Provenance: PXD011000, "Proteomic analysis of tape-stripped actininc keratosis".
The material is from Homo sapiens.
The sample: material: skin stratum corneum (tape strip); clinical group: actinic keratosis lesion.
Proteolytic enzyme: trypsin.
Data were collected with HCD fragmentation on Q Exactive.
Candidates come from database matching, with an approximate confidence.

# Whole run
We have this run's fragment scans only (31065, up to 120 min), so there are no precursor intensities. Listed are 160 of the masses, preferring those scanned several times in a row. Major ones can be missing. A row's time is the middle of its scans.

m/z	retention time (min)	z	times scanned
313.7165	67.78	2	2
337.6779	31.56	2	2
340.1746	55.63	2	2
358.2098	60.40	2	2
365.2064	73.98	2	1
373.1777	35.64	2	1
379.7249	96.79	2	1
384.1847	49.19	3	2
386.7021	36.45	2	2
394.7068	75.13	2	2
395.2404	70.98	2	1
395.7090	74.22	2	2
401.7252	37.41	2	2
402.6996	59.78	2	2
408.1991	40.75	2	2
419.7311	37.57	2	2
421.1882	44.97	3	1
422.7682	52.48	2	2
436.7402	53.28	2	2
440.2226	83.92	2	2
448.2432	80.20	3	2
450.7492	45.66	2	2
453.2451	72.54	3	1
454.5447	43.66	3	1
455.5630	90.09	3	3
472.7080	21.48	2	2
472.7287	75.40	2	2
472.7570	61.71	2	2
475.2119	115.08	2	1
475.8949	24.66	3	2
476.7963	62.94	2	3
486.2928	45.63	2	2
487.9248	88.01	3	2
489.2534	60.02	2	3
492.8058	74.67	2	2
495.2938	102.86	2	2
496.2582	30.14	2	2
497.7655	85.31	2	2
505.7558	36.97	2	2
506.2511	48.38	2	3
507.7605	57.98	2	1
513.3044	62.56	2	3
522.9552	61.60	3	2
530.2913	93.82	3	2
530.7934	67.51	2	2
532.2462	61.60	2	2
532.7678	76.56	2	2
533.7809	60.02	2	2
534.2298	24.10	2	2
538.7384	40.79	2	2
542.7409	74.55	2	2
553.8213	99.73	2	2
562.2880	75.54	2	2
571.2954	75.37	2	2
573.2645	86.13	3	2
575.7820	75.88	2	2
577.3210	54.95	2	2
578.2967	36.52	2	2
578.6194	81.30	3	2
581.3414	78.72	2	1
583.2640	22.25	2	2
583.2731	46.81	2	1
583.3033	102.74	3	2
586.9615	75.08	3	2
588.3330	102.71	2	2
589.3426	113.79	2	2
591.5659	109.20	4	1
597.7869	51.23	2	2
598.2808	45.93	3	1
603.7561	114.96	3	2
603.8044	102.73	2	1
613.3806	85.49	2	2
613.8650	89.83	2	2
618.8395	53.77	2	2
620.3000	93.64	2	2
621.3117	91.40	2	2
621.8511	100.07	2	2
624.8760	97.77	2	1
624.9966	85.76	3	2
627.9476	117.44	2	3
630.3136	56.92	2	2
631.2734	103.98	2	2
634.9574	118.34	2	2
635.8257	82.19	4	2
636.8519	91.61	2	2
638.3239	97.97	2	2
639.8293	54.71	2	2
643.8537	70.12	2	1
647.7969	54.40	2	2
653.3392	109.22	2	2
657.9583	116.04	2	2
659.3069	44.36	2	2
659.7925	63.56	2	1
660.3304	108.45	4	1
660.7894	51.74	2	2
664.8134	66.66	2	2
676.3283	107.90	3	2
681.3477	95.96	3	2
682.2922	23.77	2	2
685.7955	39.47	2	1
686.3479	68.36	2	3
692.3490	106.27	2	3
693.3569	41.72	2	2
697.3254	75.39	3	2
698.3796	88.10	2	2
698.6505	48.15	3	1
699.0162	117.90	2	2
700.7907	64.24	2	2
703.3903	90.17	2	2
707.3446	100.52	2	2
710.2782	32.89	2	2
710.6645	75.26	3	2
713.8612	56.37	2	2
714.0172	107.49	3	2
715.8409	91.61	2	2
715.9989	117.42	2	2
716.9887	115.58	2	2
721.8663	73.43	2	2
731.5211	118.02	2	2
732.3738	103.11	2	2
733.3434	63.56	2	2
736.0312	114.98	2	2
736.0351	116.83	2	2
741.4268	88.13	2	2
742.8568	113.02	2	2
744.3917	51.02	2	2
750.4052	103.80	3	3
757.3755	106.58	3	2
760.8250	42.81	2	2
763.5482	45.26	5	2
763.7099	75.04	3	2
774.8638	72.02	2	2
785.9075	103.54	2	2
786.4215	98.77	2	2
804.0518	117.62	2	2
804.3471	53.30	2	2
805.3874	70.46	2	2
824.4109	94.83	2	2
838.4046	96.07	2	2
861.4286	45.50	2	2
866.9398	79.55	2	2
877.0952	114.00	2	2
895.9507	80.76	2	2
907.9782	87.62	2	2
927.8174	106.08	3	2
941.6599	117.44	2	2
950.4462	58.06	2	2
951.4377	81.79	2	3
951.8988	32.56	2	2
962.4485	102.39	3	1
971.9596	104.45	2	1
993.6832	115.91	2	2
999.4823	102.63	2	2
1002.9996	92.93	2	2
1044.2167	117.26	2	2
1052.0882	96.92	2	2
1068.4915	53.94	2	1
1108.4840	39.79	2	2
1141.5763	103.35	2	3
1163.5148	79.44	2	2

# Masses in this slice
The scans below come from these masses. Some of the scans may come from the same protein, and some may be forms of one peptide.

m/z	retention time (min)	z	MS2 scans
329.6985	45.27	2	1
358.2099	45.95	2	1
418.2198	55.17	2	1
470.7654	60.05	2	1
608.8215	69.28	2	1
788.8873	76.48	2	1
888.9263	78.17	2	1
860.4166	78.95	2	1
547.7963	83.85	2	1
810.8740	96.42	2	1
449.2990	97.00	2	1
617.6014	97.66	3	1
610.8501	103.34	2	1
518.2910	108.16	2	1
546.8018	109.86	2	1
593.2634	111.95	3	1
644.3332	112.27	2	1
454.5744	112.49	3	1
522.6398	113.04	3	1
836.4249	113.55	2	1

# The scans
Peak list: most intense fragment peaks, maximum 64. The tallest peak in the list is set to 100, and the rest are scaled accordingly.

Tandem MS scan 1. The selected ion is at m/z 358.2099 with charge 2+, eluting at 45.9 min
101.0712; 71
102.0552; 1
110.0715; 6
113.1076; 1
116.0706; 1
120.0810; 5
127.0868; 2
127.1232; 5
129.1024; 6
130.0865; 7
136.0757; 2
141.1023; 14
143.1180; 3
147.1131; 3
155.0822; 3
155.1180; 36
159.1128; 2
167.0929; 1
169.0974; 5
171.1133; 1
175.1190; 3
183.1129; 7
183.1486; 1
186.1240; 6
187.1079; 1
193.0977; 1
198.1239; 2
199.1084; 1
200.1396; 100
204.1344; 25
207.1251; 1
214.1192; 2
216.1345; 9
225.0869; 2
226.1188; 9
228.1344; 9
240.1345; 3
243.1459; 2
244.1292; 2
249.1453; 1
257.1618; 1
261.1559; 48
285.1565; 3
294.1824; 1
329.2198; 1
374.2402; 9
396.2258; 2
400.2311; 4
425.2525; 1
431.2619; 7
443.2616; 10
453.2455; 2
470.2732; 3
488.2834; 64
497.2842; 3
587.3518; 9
Top candidate: [+57.0215]-LGGGLGGK (confidence 90%)
Peak identities:
101.0712; 71 none
102.0552; 1 none
110.0715; 6 none
113.1076; 1 none
116.0706; 1 none
120.0810; 5 none
127.0868; 2 none
127.1232; 5 none
129.1024; 6 y1-18
130.0865; 7 y1-17
136.0757; 2 none
141.1023; 14 none
143.1180; 3 a1
147.1131; 3 y1
155.0822; 3 none
155.1180; 36 none
159.1128; 2 none
167.0929; 1 none
169.0974; 5 none
171.1133; 1 b1
175.1190; 3 none
183.1129; 7 none
183.1486; 1 none
186.1240; 6 y2-18
187.1079; 1 y2-17
193.0977; 1 none
198.1239; 2 none
199.1084; 1 none
200.1396; 100 a2
204.1344; 25 y2
207.1251; 1 none
214.1192; 2 none
216.1345; 9 y5^2
225.0869; 2 none
226.1188; 9 none
228.1344; 9 b2
240.1345; 3 none
243.1459; 2 y3-18
244.1292; 2 y3-17
249.1453; 1 none
257.1618; 1 a3
261.1559; 48 y3
285.1565; 3 b3
294.1824; 1 none
329.2198; 1 none
374.2402; 9 y4
396.2258; 2 none
400.2311; 4 none
425.2525; 1 none
431.2619; 7 y5
443.2616; 10 none
453.2455; 2 none
470.2732; 3 none
488.2834; 64 y6
497.2842; 3 none
587.3518; 9 none

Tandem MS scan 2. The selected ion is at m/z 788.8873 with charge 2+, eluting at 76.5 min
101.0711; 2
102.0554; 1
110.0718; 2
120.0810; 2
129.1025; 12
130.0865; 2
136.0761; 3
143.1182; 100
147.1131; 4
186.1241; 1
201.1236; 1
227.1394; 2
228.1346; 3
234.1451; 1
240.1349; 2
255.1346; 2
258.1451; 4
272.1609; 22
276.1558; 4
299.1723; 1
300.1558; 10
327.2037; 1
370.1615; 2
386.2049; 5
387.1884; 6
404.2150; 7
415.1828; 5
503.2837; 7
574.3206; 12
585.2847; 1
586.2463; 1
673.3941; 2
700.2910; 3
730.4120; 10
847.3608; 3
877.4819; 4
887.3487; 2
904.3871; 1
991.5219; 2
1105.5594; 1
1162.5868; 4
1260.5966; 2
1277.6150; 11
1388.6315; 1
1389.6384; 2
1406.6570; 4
Top candidate: [+57.0215]-IEDGNNFGVAVQEK (confidence 85%)
Peak identities:
101.0711; 2 imm. Q
102.0554; 1 imm. E
110.0718; 2 none
120.0810; 2 imm. F
129.1025; 12 y1-18
130.0865; 2 y1-17
136.0761; 3 none
143.1182; 100 a1
147.1131; 4 y1
186.1241; 1 none
201.1236; 1 none
227.1394; 2 none
228.1346; 3 internal VQ
234.1451; 1 none
240.1349; 2 none
255.1346; 2 none
258.1451; 4 y2-18
272.1609; 22 a2
276.1558; 4 y2
299.1723; 1 internal AVQ
300.1558; 10 b2
327.2037; 1 internal GVAV
370.1615; 2 none
386.2049; 5 y3-18
387.1884; 6 a3
404.2150; 7 y3
415.1828; 5 b3
503.2837; 7 y4
574.3206; 12 y5
585.2847; 1 none
586.2463; 1 b5
673.3941; 2 y6
700.2910; 3 b6
730.4120; 10 y7
847.3608; 3 b7
877.4819; 4 y8
887.3487; 2 b8-17
904.3871; 1 b8
991.5219; 2 y9
1105.5594; 1 y10
1162.5868; 4 y11
1260.5966; 2 y12-17
1277.6150; 11 y12
1388.6315; 1 none
1389.6384; 2 y13-17
1406.6570; 4 y13

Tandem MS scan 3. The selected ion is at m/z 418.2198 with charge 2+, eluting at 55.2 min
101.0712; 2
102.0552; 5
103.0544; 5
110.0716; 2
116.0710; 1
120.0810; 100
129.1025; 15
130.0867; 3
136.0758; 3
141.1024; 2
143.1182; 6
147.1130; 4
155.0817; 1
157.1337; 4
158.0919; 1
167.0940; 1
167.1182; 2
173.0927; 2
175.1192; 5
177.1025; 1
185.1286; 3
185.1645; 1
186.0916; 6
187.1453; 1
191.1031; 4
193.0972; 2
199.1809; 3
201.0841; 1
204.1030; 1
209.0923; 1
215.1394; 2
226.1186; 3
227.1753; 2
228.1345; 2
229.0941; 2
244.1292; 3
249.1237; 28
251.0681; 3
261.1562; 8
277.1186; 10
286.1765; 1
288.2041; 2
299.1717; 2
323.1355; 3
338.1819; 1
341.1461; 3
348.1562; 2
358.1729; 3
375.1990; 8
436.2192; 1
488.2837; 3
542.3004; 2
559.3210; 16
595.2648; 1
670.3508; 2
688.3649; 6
Top candidate: FEALNNK (confidence 99%)
Peak identities:
101.0712; 2 none
102.0552; 5 imm. E
103.0544; 5 none
110.0716; 2 none
116.0710; 1 none
120.0810; 100 imm. F
129.1025; 15 y1-18
130.0867; 3 y1-17
136.0758; 3 none
141.1024; 2 none
143.1182; 6 none
147.1130; 4 y1
155.0817; 1 none
157.1337; 4 internal AL-28
158.0919; 1 none
167.0940; 1 none
167.1182; 2 none
173.0927; 2 none
175.1192; 5 none
177.1025; 1 none
185.1286; 3 internal AL
185.1645; 1 none
186.0916; 6 none
187.1453; 1 none
191.1031; 4 none
193.0972; 2 none
199.1809; 3 none
201.0841; 1 none
204.1030; 1 none
209.0923; 1 none
215.1394; 2 none
226.1186; 3 none
227.1753; 2 none
228.1345; 2 internal LN
229.0941; 2 internal NN
244.1292; 3 y2-17
249.1237; 28 a2
251.0681; 3 none
261.1562; 8 y2
277.1186; 10 b2
286.1765; 1 none
288.2041; 2 none
299.1717; 2 internal ALN
323.1355; 3 none
338.1819; 1 none
341.1461; 3 none
348.1562; 2 b3
358.1729; 3 y3-17
375.1990; 8 y3
436.2192; 1 none
488.2837; 3 y4
542.3004; 2 none
559.3210; 16 y5
595.2648; 1 none
670.3508; 2 y6-18
688.3649; 6 y6

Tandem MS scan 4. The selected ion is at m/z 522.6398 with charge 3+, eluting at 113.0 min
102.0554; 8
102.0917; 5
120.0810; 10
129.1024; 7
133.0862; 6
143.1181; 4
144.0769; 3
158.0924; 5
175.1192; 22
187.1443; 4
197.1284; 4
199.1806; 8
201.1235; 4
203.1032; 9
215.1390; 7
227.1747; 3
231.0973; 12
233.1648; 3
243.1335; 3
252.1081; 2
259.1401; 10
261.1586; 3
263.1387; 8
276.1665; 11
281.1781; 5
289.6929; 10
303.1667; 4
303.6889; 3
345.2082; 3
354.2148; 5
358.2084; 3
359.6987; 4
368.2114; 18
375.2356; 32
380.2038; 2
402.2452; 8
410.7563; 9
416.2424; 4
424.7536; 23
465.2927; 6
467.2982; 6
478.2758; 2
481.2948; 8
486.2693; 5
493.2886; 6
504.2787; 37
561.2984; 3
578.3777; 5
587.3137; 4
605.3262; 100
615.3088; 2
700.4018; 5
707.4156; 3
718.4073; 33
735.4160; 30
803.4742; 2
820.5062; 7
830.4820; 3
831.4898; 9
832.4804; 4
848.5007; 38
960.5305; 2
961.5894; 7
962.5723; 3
Top candidate: KGH[+57.0215]ILELLTEVTR (confidence 45%); alternatively [+57.0215]-KGHILELLTEVTR (confidence 25%)
Peak identities, assuming the first:
102.0554; 8 imm. E
102.0917; 5 none
120.0810; 10 none
129.1024; 7 none
133.0862; 6 none
143.1181; 4 none
144.0769; 3 none
158.0924; 5 y1-17
175.1192; 22 y1
187.1443; 4 internal LT-28
197.1284; 4 internal LT-18
199.1806; 8 internal IL-28
201.1235; 4 internal VT
203.1032; 9 internal TE-28
215.1390; 7 internal LT
227.1747; 3 internal IL
231.0973; 12 internal TE
233.1648; 3 none
243.1335; 3 internal LE
252.1081; 2 internal GH[+57.0215]
259.1401; 10 y2-17
261.1586; 3 none
263.1387; 8 none
276.1665; 11 y2
281.1781; 5 none
289.6929; 10 none
303.1667; 4 y5^2
303.6889; 3 b5^2
345.2082; 3 none
354.2148; 5 none
358.2084; 3 y3-17
359.6987; 4 b6-17^2
368.2114; 18 b6^2
375.2356; 32 y3
380.2038; 2 b3
402.2452; 8 none
410.7563; 9 none
416.2424; 4 none
424.7536; 23 b7^2
465.2927; 6 a4
467.2982; 6 none
478.2758; 2 internal GH[+57.0215]IL
481.2948; 8 b8^2
486.2693; 5 y4-18
493.2886; 6 b4
504.2787; 37 y4
561.2984; 3 none
578.3777; 5 none
587.3137; 4 y5-18
605.3262; 100 y5
615.3088; 2 none
700.4018; 5 y6-18
707.4156; 3 a6
718.4073; 33 y6
735.4160; 30 b6
803.4742; 2 none
820.5062; 7 a7
830.4820; 3 b7-18
831.4898; 9 y7
832.4804; 4 none
848.5007; 38 b7
960.5305; 2 y8
961.5894; 7 b8
962.5723; 3 none

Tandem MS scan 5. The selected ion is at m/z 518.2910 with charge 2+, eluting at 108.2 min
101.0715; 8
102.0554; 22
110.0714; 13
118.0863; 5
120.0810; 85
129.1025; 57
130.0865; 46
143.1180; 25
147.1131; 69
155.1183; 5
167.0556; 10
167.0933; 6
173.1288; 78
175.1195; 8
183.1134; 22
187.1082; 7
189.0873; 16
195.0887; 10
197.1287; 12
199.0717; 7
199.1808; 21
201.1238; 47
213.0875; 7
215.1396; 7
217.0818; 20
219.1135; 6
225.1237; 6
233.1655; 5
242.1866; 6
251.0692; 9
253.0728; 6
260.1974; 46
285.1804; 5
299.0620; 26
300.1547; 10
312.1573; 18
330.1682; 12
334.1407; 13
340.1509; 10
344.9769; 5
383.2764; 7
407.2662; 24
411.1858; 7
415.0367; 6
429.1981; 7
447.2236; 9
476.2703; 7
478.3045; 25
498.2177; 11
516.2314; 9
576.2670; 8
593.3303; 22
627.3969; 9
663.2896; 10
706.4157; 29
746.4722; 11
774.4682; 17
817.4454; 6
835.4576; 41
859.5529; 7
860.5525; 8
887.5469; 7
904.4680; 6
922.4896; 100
Top candidate: ISELDAFLK (confidence 99%)
Peak identities:
101.0715; 8 none
102.0554; 22 imm. E
110.0714; 13 none
118.0863; 5 none
120.0810; 85 imm. F
129.1025; 57 y1-18
130.0865; 46 y1-17
143.1180; 25 none
147.1131; 69 y1
155.1183; 5 none
167.0556; 10 none
167.0933; 6 none
173.1288; 78 a2
175.1195; 8 none
183.1134; 22 b2-18
187.1082; 7 none
189.0873; 16 internal SE-28
195.0887; 10 none
197.1287; 12 none
199.0717; 7 internal SE-18
199.1808; 21 none
201.1238; 47 b2
213.0875; 7 none
215.1396; 7 none
217.0818; 20 internal SE
219.1135; 6 internal AF
225.1237; 6 none
233.1655; 5 none
242.1866; 6 y2-18
251.0692; 9 none
253.0728; 6 none
260.1974; 46 y2
285.1804; 5 none
299.0620; 26 none
300.1547; 10 internal LDA
312.1573; 18 b3-18
330.1682; 12 b3
334.1407; 13 internal DAF
340.1509; 10 none
344.9769; 5 none
383.2764; 7 none
407.2662; 24 y3
411.1858; 7 none
415.0367; 6 none
429.1981; 7 internal ELDA
447.2236; 9 internal LDAF
476.2703; 7 none
478.3045; 25 y4
498.2177; 11 none
516.2314; 9 none
576.2670; 8 none
593.3303; 22 y5
627.3969; 9 none
663.2896; 10 none
706.4157; 29 y6
746.4722; 11 none
774.4682; 17 none
817.4454; 6 y7-18
835.4576; 41 y7
859.5529; 7 none
860.5525; 8 none
887.5469; 7 none
904.4680; 6 none
922.4896; 100 y8

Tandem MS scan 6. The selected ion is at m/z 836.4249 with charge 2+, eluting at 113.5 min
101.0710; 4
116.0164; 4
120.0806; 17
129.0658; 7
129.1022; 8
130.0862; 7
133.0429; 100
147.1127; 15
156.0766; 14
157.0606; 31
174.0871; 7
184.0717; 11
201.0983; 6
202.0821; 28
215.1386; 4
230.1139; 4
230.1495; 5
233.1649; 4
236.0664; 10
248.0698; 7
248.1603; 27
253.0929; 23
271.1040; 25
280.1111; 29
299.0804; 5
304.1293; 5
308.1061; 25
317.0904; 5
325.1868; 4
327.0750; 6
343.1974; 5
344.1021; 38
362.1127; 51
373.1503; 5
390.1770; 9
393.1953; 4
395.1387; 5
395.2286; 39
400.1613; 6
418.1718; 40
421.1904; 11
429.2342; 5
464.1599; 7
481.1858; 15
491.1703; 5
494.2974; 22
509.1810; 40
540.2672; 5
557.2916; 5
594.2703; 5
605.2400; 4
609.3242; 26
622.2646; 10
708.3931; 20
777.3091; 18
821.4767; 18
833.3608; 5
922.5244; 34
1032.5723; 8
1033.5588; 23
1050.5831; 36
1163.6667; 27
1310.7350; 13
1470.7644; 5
Top candidate: [+57.0215]-GSC[+57.0215]FIQTLVDVFTK (confidence 70%)
Peak identities:
101.0710; 4 imm. Q
116.0164; 4 none
120.0806; 17 imm. F
129.0658; 7 none
129.1022; 8 y1-18
130.0862; 7 y1-17
133.0429; 100 imm. C(cam)
147.1127; 15 y1
156.0766; 14 none
157.0606; 31 none
174.0871; 7 a2
184.0717; 11 b2-18
201.0983; 6 none
202.0821; 28 b2
215.1386; 4 internal TL
230.1139; 4 internal QT
230.1495; 5 y2-18
233.1649; 4 none
236.0664; 10 none
248.0698; 7 internal SC[+57.0215]
248.1603; 27 y2
253.0929; 23 none
271.1040; 25 none
280.1111; 29 internal C[+57.0215]F-28
299.0804; 5 none
304.1293; 5 none
308.1061; 25 internal C[+57.0215]F
317.0904; 5 none
325.1868; 4 internal IQT-18
327.0750; 6 none
343.1974; 5 internal IQT
344.1021; 38 b3-18
362.1127; 51 b3
373.1503; 5 none
390.1770; 9 none
393.1953; 4 none
395.1387; 5 internal SC[+57.0215]F
395.2286; 39 y3
400.1613; 6 none
418.1718; 40 none
421.1904; 11 internal C[+57.0215]FI
429.2342; 5 internal TLVD
464.1599; 7 none
481.1858; 15 a4
491.1703; 5 b4-18
494.2974; 22 y4
509.1810; 40 b4
540.2672; 5 none
557.2916; 5 none
594.2703; 5 a5
605.2400; 4 none
609.3242; 26 y5
622.2646; 10 b5
708.3931; 20 y6
777.3091; 18 none
821.4767; 18 y7
833.3608; 5 b7-18
922.5244; 34 y8
1032.5723; 8 y9-18
1033.5588; 23 y9-17
1050.5831; 36 y9
1163.6667; 27 y10
1310.7350; 13 y11
1470.7644; 5 y12

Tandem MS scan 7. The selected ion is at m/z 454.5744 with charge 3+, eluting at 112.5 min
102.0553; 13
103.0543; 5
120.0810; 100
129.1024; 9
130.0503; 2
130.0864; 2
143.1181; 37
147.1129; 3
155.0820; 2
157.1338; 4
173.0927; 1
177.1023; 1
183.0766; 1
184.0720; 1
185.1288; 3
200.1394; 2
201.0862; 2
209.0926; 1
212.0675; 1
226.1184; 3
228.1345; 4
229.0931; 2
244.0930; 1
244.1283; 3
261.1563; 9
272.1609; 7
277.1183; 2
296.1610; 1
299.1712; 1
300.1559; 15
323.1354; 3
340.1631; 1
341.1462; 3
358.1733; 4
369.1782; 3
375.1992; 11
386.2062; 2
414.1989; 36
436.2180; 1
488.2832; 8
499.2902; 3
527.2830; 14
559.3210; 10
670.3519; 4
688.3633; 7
Against scan 3, the neutral mass is about 526.28 Da heavier. Shared peaks include scan 3's y1, y2, y3, y4, y5 and y6.
Top candidate: [+57.0215]-LENLFEALNNK (confidence 75%)
Peak identities:
102.0553; 13 imm. E
103.0543; 5 none
120.0810; 100 imm. F
129.1024; 9 y1-18
130.0503; 2 none
130.0864; 2 y1-17
143.1181; 37 a1
147.1129; 3 y1
155.0820; 2 none
157.1338; 4 internal AL-28
173.0927; 1 internal EA-28
177.1023; 1 none
183.0766; 1 internal EA-18
184.0720; 1 none
185.1288; 3 internal AL
200.1394; 2 internal NL-28
201.0862; 2 internal EA
209.0926; 1 none
212.0675; 1 none
226.1184; 3 none
228.1345; 4 internal NL
229.0931; 2 internal NN
244.0930; 1 internal EN
244.1283; 3 y2-17
261.1563; 9 y2
272.1609; 7 a2
277.1183; 2 internal FE
296.1610; 1 none
299.1712; 1 internal ALN
300.1559; 15 b2
323.1354; 3 none
340.1631; 1 none
341.1462; 3 none
358.1733; 4 y3-17
369.1782; 3 none
375.1992; 11 y3
386.2062; 2 a3
414.1989; 36 b3
436.2180; 1 none
488.2832; 8 y4
499.2902; 3 a4
527.2830; 14 b4
559.3210; 10 y5
670.3519; 4 y6-18
688.3633; 7 y6

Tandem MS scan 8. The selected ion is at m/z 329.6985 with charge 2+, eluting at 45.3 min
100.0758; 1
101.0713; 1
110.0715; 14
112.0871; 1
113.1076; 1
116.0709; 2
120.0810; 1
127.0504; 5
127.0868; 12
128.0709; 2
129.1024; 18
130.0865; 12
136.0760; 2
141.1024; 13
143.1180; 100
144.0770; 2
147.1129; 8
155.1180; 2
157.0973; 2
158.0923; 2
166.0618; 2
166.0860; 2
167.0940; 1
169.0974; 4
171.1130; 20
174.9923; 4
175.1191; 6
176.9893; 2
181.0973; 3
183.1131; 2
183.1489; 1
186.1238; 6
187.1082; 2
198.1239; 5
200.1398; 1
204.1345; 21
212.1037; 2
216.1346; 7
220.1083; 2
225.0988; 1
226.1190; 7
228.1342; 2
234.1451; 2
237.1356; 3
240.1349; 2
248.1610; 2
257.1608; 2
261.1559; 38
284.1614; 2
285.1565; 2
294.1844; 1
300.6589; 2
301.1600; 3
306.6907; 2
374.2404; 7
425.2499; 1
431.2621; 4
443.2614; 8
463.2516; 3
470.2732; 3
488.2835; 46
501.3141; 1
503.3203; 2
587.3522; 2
Relative to scan 1, the neutral mass is about 57.02 Da lighter. Shared peaks include that scan's y1, y2, y3, y4, y5, y5^2 and y6. Shifted by that mass: scan 1's b2 to 171.1130, b3 to 228.1342.
Top candidate: LGGGLGGK (confidence 95%)
Peak identities:
100.0758; 1 none
101.0713; 1 none
110.0715; 14 none
112.0871; 1 none
113.1076; 1 none
116.0709; 2 none
120.0810; 1 none
127.0504; 5 none
127.0868; 12 none
128.0709; 2 none
129.1024; 18 y1-18
130.0865; 12 y1-17
136.0760; 2 none
141.1024; 13 none
143.1180; 100 a2
144.0770; 2 none
147.1129; 8 y1
155.1180; 2 none
157.0973; 2 none
158.0923; 2 none
166.0618; 2 none
166.0860; 2 none
167.0940; 1 none
169.0974; 4 none
171.1130; 20 b2
174.9923; 4 none
175.1191; 6 none
176.9893; 2 none
181.0973; 3 none
183.1131; 2 none
183.1489; 1 none
186.1238; 6 y2-18
187.1082; 2 y2-17
198.1239; 5 none
200.1398; 1 a3
204.1345; 21 y2
212.1037; 2 none
216.1346; 7 y5^2
220.1083; 2 none
225.0988; 1 none
226.1190; 7 none
228.1342; 2 b3
234.1451; 2 none
237.1356; 3 none
240.1349; 2 none
248.1610; 2 none
257.1608; 2 a4
261.1559; 38 y3
284.1614; 2 none
285.1565; 2 b4
294.1844; 1 none
300.6589; 2 none
301.1600; 3 none
306.6907; 2 none
374.2404; 7 y4
425.2499; 1 none
431.2621; 4 y5
443.2614; 8 none
463.2516; 3 none
470.2732; 3 none
488.2835; 46 y6
501.3141; 1 none
503.3203; 2 none
587.3522; 2 none

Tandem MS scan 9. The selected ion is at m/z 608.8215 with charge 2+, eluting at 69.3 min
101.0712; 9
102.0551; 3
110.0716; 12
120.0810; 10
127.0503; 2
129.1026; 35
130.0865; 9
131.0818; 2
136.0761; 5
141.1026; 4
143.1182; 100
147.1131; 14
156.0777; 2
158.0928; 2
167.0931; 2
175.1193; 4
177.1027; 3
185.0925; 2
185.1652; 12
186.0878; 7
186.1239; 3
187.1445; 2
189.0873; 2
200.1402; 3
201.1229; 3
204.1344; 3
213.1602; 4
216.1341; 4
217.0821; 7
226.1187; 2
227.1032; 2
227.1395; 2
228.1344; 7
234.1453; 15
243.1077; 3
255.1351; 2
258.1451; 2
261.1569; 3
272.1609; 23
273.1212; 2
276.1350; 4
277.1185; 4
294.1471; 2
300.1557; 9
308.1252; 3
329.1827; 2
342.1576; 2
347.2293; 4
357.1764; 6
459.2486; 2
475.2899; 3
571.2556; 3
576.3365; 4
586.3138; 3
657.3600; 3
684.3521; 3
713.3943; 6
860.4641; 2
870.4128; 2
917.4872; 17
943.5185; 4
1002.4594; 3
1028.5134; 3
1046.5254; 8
Top candidate: [+57.0215]-LEGFHTQISK (confidence 90%)
Peak identities:
101.0712; 9 imm. Q
102.0551; 3 imm. E
110.0716; 12 imm. H
120.0810; 10 imm. F
127.0503; 2 none
129.1026; 35 y1-18
130.0865; 9 y1-17
131.0818; 2 none
136.0761; 5 none
141.1026; 4 none
143.1182; 100 a1
147.1131; 14 y1
156.0777; 2 none
158.0928; 2 none
167.0931; 2 none
175.1193; 4 none
177.1027; 3 none
185.0925; 2 none
185.1652; 12 none
186.0878; 7 none
186.1239; 3 none
187.1445; 2 none
189.0873; 2 none
200.1402; 3 none
201.1229; 3 internal IS
204.1344; 3 none
213.1602; 4 none
216.1341; 4 y2-18
217.0821; 7 none
226.1187; 2 none
227.1032; 2 none
227.1395; 2 none
228.1344; 7 none
234.1453; 15 y2
243.1077; 3 none
255.1351; 2 none
258.1451; 2 none
261.1569; 3 none
272.1609; 23 a2
273.1212; 2 none
276.1350; 4 none
277.1185; 4 none
294.1471; 2 none
300.1557; 9 b2
308.1252; 3 none
329.1827; 2 a3
342.1576; 2 internal GFH
347.2293; 4 y3
357.1764; 6 b3
459.2486; 2 y8^2
475.2899; 3 y4
571.2556; 3 none
576.3365; 4 y5
586.3138; 3 none
657.3600; 3 none
684.3521; 3 none
713.3943; 6 y6
860.4641; 2 y7
870.4128; 2 b7
917.4872; 17 y8
943.5185; 4 none
1002.4594; 3 none
1028.5134; 3 y9-18
1046.5254; 8 y9

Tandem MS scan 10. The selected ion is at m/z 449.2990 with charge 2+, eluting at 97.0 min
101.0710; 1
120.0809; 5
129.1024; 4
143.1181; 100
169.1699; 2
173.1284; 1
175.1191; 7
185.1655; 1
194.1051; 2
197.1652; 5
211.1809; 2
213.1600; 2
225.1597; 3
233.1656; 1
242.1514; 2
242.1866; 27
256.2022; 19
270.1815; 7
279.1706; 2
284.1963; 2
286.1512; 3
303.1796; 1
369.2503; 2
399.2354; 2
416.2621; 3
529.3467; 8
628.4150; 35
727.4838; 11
Top candidate: [+57.0215]-IVVLLQR (confidence 90%)
Peak identities:
101.0710; 1 imm. Q
120.0809; 5 none
129.1024; 4 none
143.1181; 100 a1
169.1699; 2 none
173.1284; 1 none
175.1191; 7 y1
185.1655; 1 internal VL-28
194.1051; 2 none
197.1652; 5 none
211.1809; 2 none
213.1600; 2 internal VL
225.1597; 3 none
233.1656; 1 none
242.1514; 2 internal LQ
242.1866; 27 a2
256.2022; 19 none
270.1815; 7 b2
279.1706; 2 none
284.1963; 2 none
286.1512; 3 y2-17
303.1796; 1 y2
369.2503; 2 b3
399.2354; 2 y3-17
416.2621; 3 y3
529.3467; 8 y4
628.4150; 35 y5
727.4838; 11 y6

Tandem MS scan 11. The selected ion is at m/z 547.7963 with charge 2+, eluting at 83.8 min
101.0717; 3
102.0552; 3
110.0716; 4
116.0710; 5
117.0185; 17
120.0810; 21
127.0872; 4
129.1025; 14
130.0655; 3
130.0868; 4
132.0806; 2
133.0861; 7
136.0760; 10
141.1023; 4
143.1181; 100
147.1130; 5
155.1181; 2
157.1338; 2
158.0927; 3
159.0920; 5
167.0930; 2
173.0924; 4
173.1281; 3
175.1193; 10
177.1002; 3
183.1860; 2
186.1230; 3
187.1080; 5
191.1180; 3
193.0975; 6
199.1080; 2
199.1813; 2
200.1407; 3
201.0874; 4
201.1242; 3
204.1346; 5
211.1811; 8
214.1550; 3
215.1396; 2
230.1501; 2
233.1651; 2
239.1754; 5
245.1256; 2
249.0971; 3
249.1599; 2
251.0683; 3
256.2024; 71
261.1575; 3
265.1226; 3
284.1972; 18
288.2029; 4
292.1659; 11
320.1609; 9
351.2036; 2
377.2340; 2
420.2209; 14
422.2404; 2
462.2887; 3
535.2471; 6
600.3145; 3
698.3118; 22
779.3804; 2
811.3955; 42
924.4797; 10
Top candidate: [+57.0215]-LLIYDASSR (confidence 85%)
Peak identities:
101.0717; 3 none
102.0552; 3 none
110.0716; 4 none
116.0710; 5 none
117.0185; 17 none
120.0810; 21 none
127.0872; 4 none
129.1025; 14 none
130.0655; 3 none
130.0868; 4 none
132.0806; 2 none
133.0861; 7 none
136.0760; 10 imm. Y
141.1023; 4 none
143.1181; 100 a1
147.1130; 5 none
155.1181; 2 none
157.1338; 2 none
158.0927; 3 y1-17
159.0920; 5 none
167.0930; 2 none
173.0924; 4 none
173.1281; 3 none
175.1193; 10 y1
177.1002; 3 none
183.1860; 2 none
186.1230; 3 none
187.1080; 5 none
191.1180; 3 none
193.0975; 6 none
199.1080; 2 none
199.1813; 2 none
200.1407; 3 none
201.0874; 4 none
201.1242; 3 none
204.1346; 5 none
211.1811; 8 none
214.1550; 3 none
215.1396; 2 none
230.1501; 2 none
233.1651; 2 none
239.1754; 5 none
245.1256; 2 y2-17
249.0971; 3 none
249.1599; 2 none
251.0683; 3 none
256.2024; 71 a2
261.1575; 3 none
265.1226; 3 none
284.1972; 18 b2
288.2029; 4 none
292.1659; 11 none
320.1609; 9 none
351.2036; 2 none
377.2340; 2 none
420.2209; 14 y4
422.2404; 2 none
462.2887; 3 none
535.2471; 6 y5
600.3145; 3 none
698.3118; 22 y6
779.3804; 2 none
811.3955; 42 y7
924.4797; 10 y8

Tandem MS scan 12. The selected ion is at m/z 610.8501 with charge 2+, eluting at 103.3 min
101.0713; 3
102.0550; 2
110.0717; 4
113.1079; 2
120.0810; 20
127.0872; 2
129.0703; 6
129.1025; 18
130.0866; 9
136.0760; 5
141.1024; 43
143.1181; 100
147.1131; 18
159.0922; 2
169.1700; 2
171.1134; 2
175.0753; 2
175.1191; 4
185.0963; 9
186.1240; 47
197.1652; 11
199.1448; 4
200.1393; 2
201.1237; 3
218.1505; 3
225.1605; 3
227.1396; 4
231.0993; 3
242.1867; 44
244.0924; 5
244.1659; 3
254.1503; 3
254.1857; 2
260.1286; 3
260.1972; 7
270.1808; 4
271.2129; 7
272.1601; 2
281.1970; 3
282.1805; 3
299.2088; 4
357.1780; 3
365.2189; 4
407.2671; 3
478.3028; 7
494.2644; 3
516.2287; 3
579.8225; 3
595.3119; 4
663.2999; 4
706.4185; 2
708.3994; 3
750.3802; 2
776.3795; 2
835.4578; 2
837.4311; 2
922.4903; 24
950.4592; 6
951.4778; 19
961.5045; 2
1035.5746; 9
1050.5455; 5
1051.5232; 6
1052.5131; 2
Against scan 5, the neutral mass is about 185.12 Da heavier. Shared peaks include that scan's y1, y2, y3, y4, y6, y7 and y8.
Top candidate: [+57.0215]-KISELDAFLK (confidence 85%)
Peak identities:
101.0713; 3 none
102.0550; 2 imm. E
110.0717; 4 none
113.1079; 2 none
120.0810; 20 imm. F
127.0872; 2 none
129.0703; 6 none
129.1025; 18 y1-18
130.0866; 9 y1-17
136.0760; 5 none
141.1024; 43 none
143.1181; 100 none
147.1131; 18 y1
159.0922; 2 none
169.1700; 2 none
171.1134; 2 none
175.0753; 2 none
175.1191; 4 none
185.0963; 9 none
186.1240; 47 b1
197.1652; 11 none
199.1448; 4 none
200.1393; 2 none
201.1237; 3 none
218.1505; 3 none
225.1605; 3 none
227.1396; 4 none
231.0993; 3 none
242.1867; 44 y2-18
244.0924; 5 none
244.1659; 3 none
254.1503; 3 none
254.1857; 2 none
260.1286; 3 none
260.1972; 7 y2
270.1808; 4 none
271.2129; 7 a2
272.1601; 2 none
281.1970; 3 b2-18
282.1805; 3 b2-17
299.2088; 4 b2
357.1780; 3 none
365.2189; 4 none
407.2671; 3 y3
478.3028; 7 y4
494.2644; 3 none
516.2287; 3 none
579.8225; 3 none
595.3119; 4 none
663.2999; 4 none
706.4185; 2 y6
708.3994; 3 none
750.3802; 2 none
776.3795; 2 none
835.4578; 2 y7
837.4311; 2 none
922.4903; 24 y8
950.4592; 6 none
951.4778; 19 none
961.5045; 2 b8
1035.5746; 9 y9
1050.5455; 5 none
1051.5232; 6 none
1052.5131; 2 none

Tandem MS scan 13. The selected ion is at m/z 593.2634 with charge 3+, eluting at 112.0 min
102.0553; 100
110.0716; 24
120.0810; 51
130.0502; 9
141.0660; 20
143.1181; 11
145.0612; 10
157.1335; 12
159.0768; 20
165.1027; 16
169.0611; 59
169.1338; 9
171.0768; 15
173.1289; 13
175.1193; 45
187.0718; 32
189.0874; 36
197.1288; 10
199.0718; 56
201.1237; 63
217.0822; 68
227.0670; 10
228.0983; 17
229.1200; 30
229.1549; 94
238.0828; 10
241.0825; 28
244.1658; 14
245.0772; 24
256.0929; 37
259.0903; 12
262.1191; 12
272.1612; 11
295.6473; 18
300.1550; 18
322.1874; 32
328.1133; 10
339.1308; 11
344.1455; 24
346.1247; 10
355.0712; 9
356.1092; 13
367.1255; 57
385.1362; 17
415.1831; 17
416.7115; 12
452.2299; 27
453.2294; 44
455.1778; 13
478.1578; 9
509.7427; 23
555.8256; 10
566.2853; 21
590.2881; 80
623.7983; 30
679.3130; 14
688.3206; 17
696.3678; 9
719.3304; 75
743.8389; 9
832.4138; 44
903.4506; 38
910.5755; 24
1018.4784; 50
Top candidate: EGSEEDLDALEHMFR (confidence 99%)
Peak identities:
102.0553; 100 a1
110.0716; 24 imm. H
120.0810; 51 imm. F
130.0502; 9 none
141.0660; 20 none
143.1181; 11 none
145.0612; 10 internal GS
157.1335; 12 none
159.0768; 20 a2
165.1027; 16 none
169.0611; 59 b2-18
169.1338; 9 none
171.0768; 15 none
173.1289; 13 none
175.1193; 45 y1
187.0718; 32 b2
189.0874; 36 internal SE-28
197.1288; 10 none
199.0718; 56 internal SE-18
201.1237; 63 internal DL-28
217.0822; 68 internal SE
227.0670; 10 internal ED-18
228.0983; 17 none
229.1200; 30 internal DL
229.1549; 94 none
238.0828; 10 none
241.0825; 28 none
244.1658; 14 none
245.0772; 24 internal ED
256.0929; 37 b3-18
259.0903; 12 none
262.1191; 12 none
272.1612; 11 none
295.6473; 18 y4^2
300.1550; 18 internal LDA
322.1874; 32 y2
328.1133; 10 internal SEE-18
339.1308; 11 none
344.1455; 24 internal DLD
346.1247; 10 internal SEE
355.0712; 9 none
356.1092; 13 none
367.1255; 57 none
385.1362; 17 b4-18
415.1831; 17 internal DLDA
416.7115; 12 y6^2
452.2299; 27 y7^2
453.2294; 44 y3
455.1778; 13 none
478.1578; 9 none
509.7427; 23 y8^2
555.8256; 10 none
566.2853; 21 y9^2
590.2881; 80 y4
623.7983; 30 y10^2
679.3130; 14 y11-18^2
688.3206; 17 y11^2
696.3678; 9 none
719.3304; 75 y5
743.8389; 9 y12-18^2
832.4138; 44 y6
903.4506; 38 y7
910.5755; 24 none
1018.4784; 50 y8

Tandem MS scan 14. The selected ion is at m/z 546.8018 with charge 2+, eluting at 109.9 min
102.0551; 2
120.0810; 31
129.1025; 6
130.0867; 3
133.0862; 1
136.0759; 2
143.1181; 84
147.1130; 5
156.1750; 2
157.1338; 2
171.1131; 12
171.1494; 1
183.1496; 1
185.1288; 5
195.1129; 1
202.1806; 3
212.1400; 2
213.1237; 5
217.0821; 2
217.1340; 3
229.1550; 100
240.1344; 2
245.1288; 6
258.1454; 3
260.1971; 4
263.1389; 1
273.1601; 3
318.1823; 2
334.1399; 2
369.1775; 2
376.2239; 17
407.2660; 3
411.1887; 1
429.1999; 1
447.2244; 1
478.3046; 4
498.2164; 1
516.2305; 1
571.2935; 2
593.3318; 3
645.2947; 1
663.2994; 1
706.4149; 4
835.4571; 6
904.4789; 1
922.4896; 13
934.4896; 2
Against scan 5, the neutral mass is about 57.02 Da heavier. Recurring here: that scan's y1, y2, y3, y4, y5, y6, y7 and y8. Moved by the same mass: that scan's b2 to 258.1454.
Top candidate: [+57.0215]-ISELDAFLK (confidence 85%)
Peak identities:
102.0551; 2 imm. E
120.0810; 31 imm. F
129.1025; 6 y1-18
130.0867; 3 y1-17
133.0862; 1 none
136.0759; 2 none
143.1181; 84 a1
147.1130; 5 y1
156.1750; 2 none
157.1338; 2 none
171.1131; 12 b1
171.1494; 1 none
183.1496; 1 none
185.1288; 5 none
195.1129; 1 none
202.1806; 3 none
212.1400; 2 none
213.1237; 5 none
217.0821; 2 internal SE
217.1340; 3 none
229.1550; 100 none
240.1344; 2 b2-18
245.1288; 6 none
258.1454; 3 b2
260.1971; 4 y2
263.1389; 1 none
273.1601; 3 none
318.1823; 2 none
334.1399; 2 internal DAF
369.1775; 2 b3-18
376.2239; 17 none
407.2660; 3 y3
411.1887; 1 none
429.1999; 1 internal ELDA
447.2244; 1 internal LDAF
478.3046; 4 y4
498.2164; 1 none
516.2305; 1 none
571.2935; 2 none
593.3318; 3 y5
645.2947; 1 none
663.2994; 1 none
706.4149; 4 y6
835.4571; 6 y7
904.4789; 1 y8-18
922.4896; 13 y8
934.4896; 2 none

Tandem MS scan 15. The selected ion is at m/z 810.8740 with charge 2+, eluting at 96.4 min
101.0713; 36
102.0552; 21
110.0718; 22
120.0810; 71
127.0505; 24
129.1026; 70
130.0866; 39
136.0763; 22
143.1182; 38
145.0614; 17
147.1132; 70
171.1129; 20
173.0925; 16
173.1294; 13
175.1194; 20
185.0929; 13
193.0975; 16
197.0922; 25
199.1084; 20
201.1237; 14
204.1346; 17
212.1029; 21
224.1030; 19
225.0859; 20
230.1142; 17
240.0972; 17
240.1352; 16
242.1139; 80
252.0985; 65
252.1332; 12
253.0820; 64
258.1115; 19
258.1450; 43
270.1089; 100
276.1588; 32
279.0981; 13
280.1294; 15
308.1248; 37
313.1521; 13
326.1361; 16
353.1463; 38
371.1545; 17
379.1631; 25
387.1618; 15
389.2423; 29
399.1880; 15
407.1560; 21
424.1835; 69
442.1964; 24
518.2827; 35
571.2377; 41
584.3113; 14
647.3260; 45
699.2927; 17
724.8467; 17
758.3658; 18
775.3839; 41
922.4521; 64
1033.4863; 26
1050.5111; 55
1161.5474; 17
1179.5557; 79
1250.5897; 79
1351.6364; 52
Top candidate: [+57.0215]-DPTAEQFQEELEK (confidence 90%)
Peak identities:
101.0713; 36 imm. Q
102.0552; 21 imm. E
110.0718; 22 none
120.0810; 71 imm. F
127.0505; 24 none
129.1026; 70 y1-18
130.0866; 39 y1-17
136.0763; 22 none
143.1182; 38 none
145.0614; 17 a1
147.1132; 70 y1
171.1129; 20 internal PT-28
173.0925; 16 internal TA
173.1294; 13 none
175.1194; 20 none
185.0929; 13 none
193.0975; 16 none
197.0922; 25 none
199.1084; 20 internal PT
201.1237; 14 none
204.1346; 17 none
212.1029; 21 none
224.1030; 19 none
225.0859; 20 none
230.1142; 17 none
240.0972; 17 none
240.1352; 16 none
242.1139; 80 a2
252.0985; 65 b2-18
252.1332; 12 none
253.0820; 64 none
258.1115; 19 none
258.1450; 43 y2-18
270.1089; 100 b2
276.1588; 32 y2
279.0981; 13 none
280.1294; 15 none
308.1248; 37 none
313.1521; 13 none
326.1361; 16 none
353.1463; 38 b3-18
371.1545; 17 b3
379.1631; 25 none
387.1618; 15 none
389.2423; 29 y3
399.1880; 15 internal PTAE
407.1560; 21 none
424.1835; 69 b4-18
442.1964; 24 b4
518.2827; 35 y4
571.2377; 41 b5
584.3113; 14 none
647.3260; 45 y5
699.2927; 17 b6
724.8467; 17 y12^2
758.3658; 18 none
775.3839; 41 y6
922.4521; 64 y7
1033.4863; 26 y8-17
1050.5111; 55 y8
1161.5474; 17 y9-18
1179.5557; 79 y9
1250.5897; 79 y10
1351.6364; 52 y11

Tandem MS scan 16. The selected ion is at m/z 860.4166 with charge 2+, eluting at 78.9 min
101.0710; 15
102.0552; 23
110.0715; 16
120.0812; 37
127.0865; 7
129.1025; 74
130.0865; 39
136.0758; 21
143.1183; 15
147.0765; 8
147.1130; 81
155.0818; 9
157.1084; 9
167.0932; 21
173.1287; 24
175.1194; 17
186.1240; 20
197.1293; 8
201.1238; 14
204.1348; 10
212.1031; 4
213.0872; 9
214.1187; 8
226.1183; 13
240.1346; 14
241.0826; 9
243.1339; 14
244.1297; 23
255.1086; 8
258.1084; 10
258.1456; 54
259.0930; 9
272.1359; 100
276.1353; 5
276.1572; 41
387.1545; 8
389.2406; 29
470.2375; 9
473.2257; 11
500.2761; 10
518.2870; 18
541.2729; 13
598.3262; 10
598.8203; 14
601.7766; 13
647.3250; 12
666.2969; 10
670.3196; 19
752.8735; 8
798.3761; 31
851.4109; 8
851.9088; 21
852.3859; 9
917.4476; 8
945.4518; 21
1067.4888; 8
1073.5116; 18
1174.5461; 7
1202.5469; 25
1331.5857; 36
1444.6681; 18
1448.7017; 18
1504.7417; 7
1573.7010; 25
Relative to scan 15, this peptide measures about 99.09 Da heavier. The peaks in common include scan 15's y1, y2, y3, y4 and y5. Shifted by that mass: that scan's b3 to 470.2375 (b4 here), b4 to 541.2729 (b5 here), b5 to 670.3196 (b6 here), b6 to 798.3761 (b7 here).
Top candidate: RDPTAEQFQEELEK (confidence 99%)
Peak identities:
101.0710; 15 imm. Q
102.0552; 23 imm. E
110.0715; 16 none
120.0812; 37 imm. F
127.0865; 7 none
129.1025; 74 y1-18
130.0865; 39 y1-17
136.0758; 21 none
143.1183; 15 none
147.0765; 8 none
147.1130; 81 y1
155.0818; 9 none
157.1084; 9 none
167.0932; 21 none
173.1287; 24 none
175.1194; 17 none
186.1240; 20 none
197.1293; 8 none
201.1238; 14 none
204.1348; 10 none
212.1031; 4 none
213.0872; 9 internal DP
214.1187; 8 none
226.1183; 13 none
240.1346; 14 none
241.0826; 9 internal EE-18
243.1339; 14 internal EL
244.1297; 23 none
255.1086; 8 b2-17
258.1084; 10 internal EQ
258.1456; 54 y2-18
259.0930; 9 internal EE
272.1359; 100 b2
276.1353; 5 internal QF
276.1572; 41 y2
387.1545; 8 internal QEE
389.2406; 29 y3
470.2375; 9 b4
473.2257; 11 b8^2
500.2761; 10 y4-18
518.2870; 18 y4
541.2729; 13 b5
598.3262; 10 none
598.8203; 14 none
601.7766; 13 b10^2
647.3250; 12 y5
666.2969; 10 b11^2
670.3196; 19 b6
752.8735; 8 none
798.3761; 31 b7
851.4109; 8 precursor-18^2
851.9088; 21 precursor-17^2
852.3859; 9 none
917.4476; 8 a8
945.4518; 21 b8
1067.4888; 8 none
1073.5116; 18 b9
1174.5461; 7 a10
1202.5469; 25 b10
1331.5857; 36 b11
1444.6681; 18 b12
1448.7017; 18 y12
1504.7417; 7 none
1573.7010; 25 b13

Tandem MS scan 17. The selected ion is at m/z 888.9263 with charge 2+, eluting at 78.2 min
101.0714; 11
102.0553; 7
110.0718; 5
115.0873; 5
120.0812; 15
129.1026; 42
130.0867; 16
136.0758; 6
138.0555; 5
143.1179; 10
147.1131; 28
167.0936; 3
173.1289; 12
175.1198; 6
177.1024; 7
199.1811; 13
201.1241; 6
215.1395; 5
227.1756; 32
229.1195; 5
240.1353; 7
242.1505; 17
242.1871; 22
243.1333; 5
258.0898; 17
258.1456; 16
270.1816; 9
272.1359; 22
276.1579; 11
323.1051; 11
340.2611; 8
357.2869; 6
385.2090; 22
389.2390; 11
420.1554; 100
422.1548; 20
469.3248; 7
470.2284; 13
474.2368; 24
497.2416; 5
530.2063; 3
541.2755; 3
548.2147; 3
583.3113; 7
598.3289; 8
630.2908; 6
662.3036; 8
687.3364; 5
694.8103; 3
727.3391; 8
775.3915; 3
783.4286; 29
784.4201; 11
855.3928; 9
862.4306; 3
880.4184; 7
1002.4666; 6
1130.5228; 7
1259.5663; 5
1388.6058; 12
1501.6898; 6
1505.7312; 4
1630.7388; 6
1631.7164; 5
Relative to scan 16, the neutral mass is about 57.02 Da heavier. Recurring here: scan 16's b2, b4, b5, y1, y2 and y3. Shifted by that mass: that scan's b6 to 727.3391, b7 to 855.3928, b8 to 1002.4666, b9 to 1130.5228, b10 to 1259.5663.
Top candidate: RDPTAE[+57.0215]QFQEELEK (confidence 90%)
Peak identities:
101.0714; 11 imm. Q
102.0553; 7 imm. E
110.0718; 5 none
115.0873; 5 none
120.0812; 15 imm. F
129.1026; 42 y1-18
130.0867; 16 y1-17
136.0758; 6 none
138.0555; 5 none
143.1179; 10 none
147.1131; 28 y1
167.0936; 3 none
173.1289; 12 none
175.1198; 6 none
177.1024; 7 none
199.1811; 13 none
201.1241; 6 none
215.1395; 5 none
227.1756; 32 none
229.1195; 5 none
240.1353; 7 none
242.1505; 17 none
242.1871; 22 none
243.1333; 5 none
258.0898; 17 none
258.1456; 16 y2-18
270.1816; 9 none
272.1359; 22 b2
276.1579; 11 y2
323.1051; 11 none
340.2611; 8 none
357.2869; 6 none
385.2090; 22 none
389.2390; 11 y3
420.1554; 100 none
422.1548; 20 none
469.3248; 7 none
470.2284; 13 b4
474.2368; 24 none
497.2416; 5 none
530.2063; 3 none
541.2755; 3 b5
548.2147; 3 none
583.3113; 7 none
598.3289; 8 none
630.2908; 6 b10^2
662.3036; 8 none
687.3364; 5 none
694.8103; 3 b11^2
727.3391; 8 b6
775.3915; 3 y6
783.4286; 29 none
784.4201; 11 none
855.3928; 9 b7
862.4306; 3 none
880.4184; 7 precursor-17^2
1002.4666; 6 b8
1130.5228; 7 b9
1259.5663; 5 b10
1388.6058; 12 b11
1501.6898; 6 b12
1505.7312; 4 y12
1630.7388; 6 b13
1631.7164; 5 none

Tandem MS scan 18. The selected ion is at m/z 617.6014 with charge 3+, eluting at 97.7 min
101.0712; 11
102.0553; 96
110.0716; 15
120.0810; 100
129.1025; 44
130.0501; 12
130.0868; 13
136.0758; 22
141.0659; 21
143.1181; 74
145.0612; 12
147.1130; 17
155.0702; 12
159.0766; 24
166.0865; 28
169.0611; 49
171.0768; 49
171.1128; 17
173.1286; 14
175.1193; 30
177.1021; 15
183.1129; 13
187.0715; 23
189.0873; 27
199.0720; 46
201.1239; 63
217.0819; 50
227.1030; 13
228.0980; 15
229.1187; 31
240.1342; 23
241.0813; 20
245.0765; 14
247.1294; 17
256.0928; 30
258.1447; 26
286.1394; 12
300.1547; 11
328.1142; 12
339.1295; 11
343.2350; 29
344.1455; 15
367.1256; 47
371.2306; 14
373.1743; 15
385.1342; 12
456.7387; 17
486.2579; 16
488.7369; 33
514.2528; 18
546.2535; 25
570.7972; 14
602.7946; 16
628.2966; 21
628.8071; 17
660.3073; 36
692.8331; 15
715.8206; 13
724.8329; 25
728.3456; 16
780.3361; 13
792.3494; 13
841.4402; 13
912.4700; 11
Compared with scan 13, the neutral mass is about 73.01 Da heavier. Shared peaks include scan 13's b2 and y1. Shifted by that mass, divided by the ion's charge: scan 13's y5 to 792.3494, y7^2 to 488.7369, y8^2 to 546.2535, y9^2 to 602.7946, y10^2 to 660.3073.
Top candidate: EGSEEDLDALEH[+57.0215]M[+15.9949]FR (confidence 60%); alternatively EGSEEDLDALE[+57.0215]HM[+15.9949]FR (confidence 10%)
Peak identities, assuming the first:
101.0712; 11 none
102.0553; 96 a1
110.0716; 15 imm. H
120.0810; 100 imm. F
129.1025; 44 none
130.0501; 12 none
130.0868; 13 none
136.0758; 22 none
141.0659; 21 none
143.1181; 74 none
145.0612; 12 none
147.1130; 17 none
155.0702; 12 none
159.0766; 24 a2
166.0865; 28 none
169.0611; 49 b2-18
171.0768; 49 none
171.1128; 17 none
173.1286; 14 none
175.1193; 30 y1
177.1021; 15 none
183.1129; 13 none
187.0715; 23 b2
189.0873; 27 none
199.0720; 46 none
201.1239; 63 none
217.0819; 50 none
227.1030; 13 none
228.0980; 15 none
229.1187; 31 none
240.1342; 23 none
241.0813; 20 none
245.0765; 14 none
247.1294; 17 none
256.0928; 30 b3-18
258.1447; 26 none
286.1394; 12 none
300.1547; 11 internal LDA
328.1142; 12 none
339.1295; 11 none
343.2350; 29 none
344.1455; 15 internal DLD
367.1256; 47 none
371.2306; 14 none
373.1743; 15 none
385.1342; 12 b4-18
456.7387; 17 y7-64^2
486.2579; 16 none
488.7369; 33 y7^2
514.2528; 18 y8-64^2
546.2535; 25 y8^2
570.7972; 14 y9-64^2
602.7946; 16 y9^2
628.2966; 21 none
628.8071; 17 none
660.3073; 36 y10^2
692.8331; 15 y11-64^2
715.8206; 13 y11-18^2
724.8329; 25 y11^2
728.3456; 16 y5-64
780.3361; 13 y12-18^2
792.3494; 13 y5
841.4402; 13 none
912.4700; 11 y7-64

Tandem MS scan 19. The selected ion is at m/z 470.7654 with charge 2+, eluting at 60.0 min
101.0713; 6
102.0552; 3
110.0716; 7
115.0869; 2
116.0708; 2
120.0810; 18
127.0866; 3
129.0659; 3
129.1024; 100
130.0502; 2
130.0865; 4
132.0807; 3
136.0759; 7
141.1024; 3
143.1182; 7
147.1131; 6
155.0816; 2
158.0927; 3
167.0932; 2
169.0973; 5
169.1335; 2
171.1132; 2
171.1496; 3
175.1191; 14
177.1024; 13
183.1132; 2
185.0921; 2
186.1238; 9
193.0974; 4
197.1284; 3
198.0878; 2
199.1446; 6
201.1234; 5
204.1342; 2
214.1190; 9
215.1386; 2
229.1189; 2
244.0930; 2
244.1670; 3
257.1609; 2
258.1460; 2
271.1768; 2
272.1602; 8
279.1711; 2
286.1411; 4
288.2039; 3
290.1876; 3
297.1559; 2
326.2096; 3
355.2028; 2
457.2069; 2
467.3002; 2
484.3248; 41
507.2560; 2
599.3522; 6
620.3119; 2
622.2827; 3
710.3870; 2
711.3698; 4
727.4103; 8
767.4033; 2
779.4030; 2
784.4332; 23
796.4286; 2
Top candidate: [+57.0215]-VGQDPVLR (confidence 85%)
Peak identities:
101.0713; 6 imm. Q
102.0552; 3 none
110.0716; 7 none
115.0869; 2 none
116.0708; 2 none
120.0810; 18 none
127.0866; 3 none
129.0659; 3 none
129.1024; 100 a1
130.0502; 2 none
130.0865; 4 none
132.0807; 3 none
136.0759; 7 none
141.1024; 3 none
143.1182; 7 none
147.1131; 6 none
155.0816; 2 none
158.0927; 3 y1-17
167.0932; 2 none
169.0973; 5 none
169.1335; 2 internal PV-28
171.1132; 2 none
171.1496; 3 none
175.1191; 14 y1
177.1024; 13 none
183.1132; 2 none
185.0921; 2 none
186.1238; 9 a2
193.0974; 4 none
197.1284; 3 internal PV
198.0878; 2 none
199.1446; 6 none
201.1234; 5 none
204.1342; 2 none
214.1190; 9 b2
215.1386; 2 none
229.1189; 2 none
244.0930; 2 internal QD
244.1670; 3 none
257.1609; 2 none
258.1460; 2 none
271.1768; 2 y2-17
272.1602; 8 none
279.1711; 2 none
286.1411; 4 none
288.2039; 3 y2
290.1876; 3 none
297.1559; 2 none
326.2096; 3 none
355.2028; 2 y6-18^2
457.2069; 2 b4
467.3002; 2 y4-17
484.3248; 41 y4
507.2560; 2 none
599.3522; 6 y5
620.3119; 2 none
622.2827; 3 none
710.3870; 2 y6-17
711.3698; 4 none
727.4103; 8 y6
767.4033; 2 y7-17
779.4030; 2 none
784.4332; 23 y7
796.4286; 2 none

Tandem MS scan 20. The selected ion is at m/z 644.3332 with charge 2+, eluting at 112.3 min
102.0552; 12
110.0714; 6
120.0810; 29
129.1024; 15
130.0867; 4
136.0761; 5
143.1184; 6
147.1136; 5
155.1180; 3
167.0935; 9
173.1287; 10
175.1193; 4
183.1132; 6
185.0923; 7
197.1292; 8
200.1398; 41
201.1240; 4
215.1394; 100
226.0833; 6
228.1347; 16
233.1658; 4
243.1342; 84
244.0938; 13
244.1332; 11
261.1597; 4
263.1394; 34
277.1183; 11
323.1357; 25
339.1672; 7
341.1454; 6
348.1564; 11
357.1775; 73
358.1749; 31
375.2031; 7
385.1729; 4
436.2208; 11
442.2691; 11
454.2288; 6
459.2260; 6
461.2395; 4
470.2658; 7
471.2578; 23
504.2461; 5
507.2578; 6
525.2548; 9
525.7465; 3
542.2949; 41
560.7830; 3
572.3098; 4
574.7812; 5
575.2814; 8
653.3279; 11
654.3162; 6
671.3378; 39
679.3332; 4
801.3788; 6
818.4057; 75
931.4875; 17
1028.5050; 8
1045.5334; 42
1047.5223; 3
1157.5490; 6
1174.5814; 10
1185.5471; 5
Top candidate: LENLFEALN[-17.0265]NK (confidence 60%); alternatively LENLFEALNN[-17.0265]K (confidence 15%)
Peak identities, assuming the first:
102.0552; 12 imm. E
110.0714; 6 none
120.0810; 29 imm. F
129.1024; 15 y1-18
130.0867; 4 y1-17
136.0761; 5 none
143.1184; 6 none
147.1136; 5 y1
155.1180; 3 none
167.0935; 9 none
173.1287; 10 none
175.1193; 4 none
183.1132; 6 none
185.0923; 7 none
197.1292; 8 none
200.1398; 41 internal NL-28
201.1240; 4 none
215.1394; 100 a2
226.0833; 6 internal EN-18
228.1347; 16 internal NL
233.1658; 4 none
243.1342; 84 b2
244.0938; 13 internal EN
244.1332; 11 y2-17
261.1597; 4 y2
263.1394; 34 y5-17^2
277.1183; 11 internal FE
323.1357; 25 none
339.1672; 7 b3-18
341.1454; 6 y3-17
348.1564; 11 internal FEA
357.1775; 73 b3
358.1749; 31 y3
375.2031; 7 internal NLF
385.1729; 4 none
436.2208; 11 none
442.2691; 11 a4
454.2288; 6 y4-17
459.2260; 6 none
461.2395; 4 internal LFEA
470.2658; 7 b4
471.2578; 23 y4
504.2461; 5 internal ENLF
507.2578; 6 none
525.2548; 9 none
525.7465; 3 none
542.2949; 41 y5
560.7830; 3 none
572.3098; 4 none
574.7812; 5 none
575.2814; 8 none
653.3279; 11 y6-18
654.3162; 6 y6-17
671.3378; 39 y6
679.3332; 4 none
801.3788; 6 y7-17
818.4057; 75 y7
931.4875; 17 y8
1028.5050; 8 y9-17
1045.5334; 42 y9
1047.5223; 3 none
1157.5490; 6 y10-17
1174.5814; 10 y10
1185.5471; 5 none

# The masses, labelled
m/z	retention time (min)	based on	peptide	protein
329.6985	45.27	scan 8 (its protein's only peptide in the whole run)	LGGGLGGK	SNRNP35 (rests on one peptide)
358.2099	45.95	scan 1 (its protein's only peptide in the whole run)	[+57.0215]-LGGGLGGK	SNRNP35 (rests on one peptide)
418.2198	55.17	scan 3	FEALNNK	CASP14
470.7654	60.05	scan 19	[+57.0215]-VGQDPVLR	SSBP1
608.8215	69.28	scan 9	[+57.0215]-LEGFHTQISK	PSME1
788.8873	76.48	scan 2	[+57.0215]-IEDGNNFGVAVQEK	PSME1
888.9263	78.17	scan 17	RDPTAE[+57.0215]QFQEELEK	CASP14
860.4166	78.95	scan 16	RDPTAEQFQEELEK	CASP14
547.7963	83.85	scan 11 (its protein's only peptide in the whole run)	[+57.0215]-LLIYDASSR	IGKV3D-20 (rests on one peptide)
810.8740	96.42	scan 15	[+57.0215]-DPTAEQFQEELEK	CASP14
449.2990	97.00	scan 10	[+57.0215]-IVVLLQR	PSME1
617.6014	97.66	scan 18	EGSEEDLDALEH[+57.0215]M[+15.9949]FR (uncertain)	CASP14, if the peptide is right
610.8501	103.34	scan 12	[+57.0215]-KISELDAFLK	PSME1
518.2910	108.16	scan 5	ISELDAFLK	PSME1
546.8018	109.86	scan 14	[+57.0215]-ISELDAFLK	PSME1
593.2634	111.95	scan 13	EGSEEDLDALEHMFR	CASP14
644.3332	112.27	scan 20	LENLFEALN[-17.0265]NK (uncertain)	CASP14, if the peptide is right
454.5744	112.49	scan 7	[+57.0215]-LENLFEALNNK (uncertain)	CASP14, if the peptide is right
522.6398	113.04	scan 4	KGH[+57.0215]ILELLTEVTR (only a guess)	CASP14, if the peptide is right
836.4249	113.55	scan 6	[+57.0215]-GSC[+57.0215]FIQTLVDVFTK (uncertain)	CASP14, if the peptide is right

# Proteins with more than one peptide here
- Scans 2, 5, 9, 10, 12 and 14: 5 peptides of Proteasome activator complex subunit 1 (PSME1, Q06323). These scans cover residues 36-45, 110-116, 142-155 and 167-176 of its 249 residues.
- Scans 3, 13, 15, 16 and 17: 4 peptides of Caspase-14 (CASP14, P31944). These scans cover residues 30-44, 54-67 and 109-115 of its 242 residues. Scans 4, 6, 7, 18 and 20 may belong here too.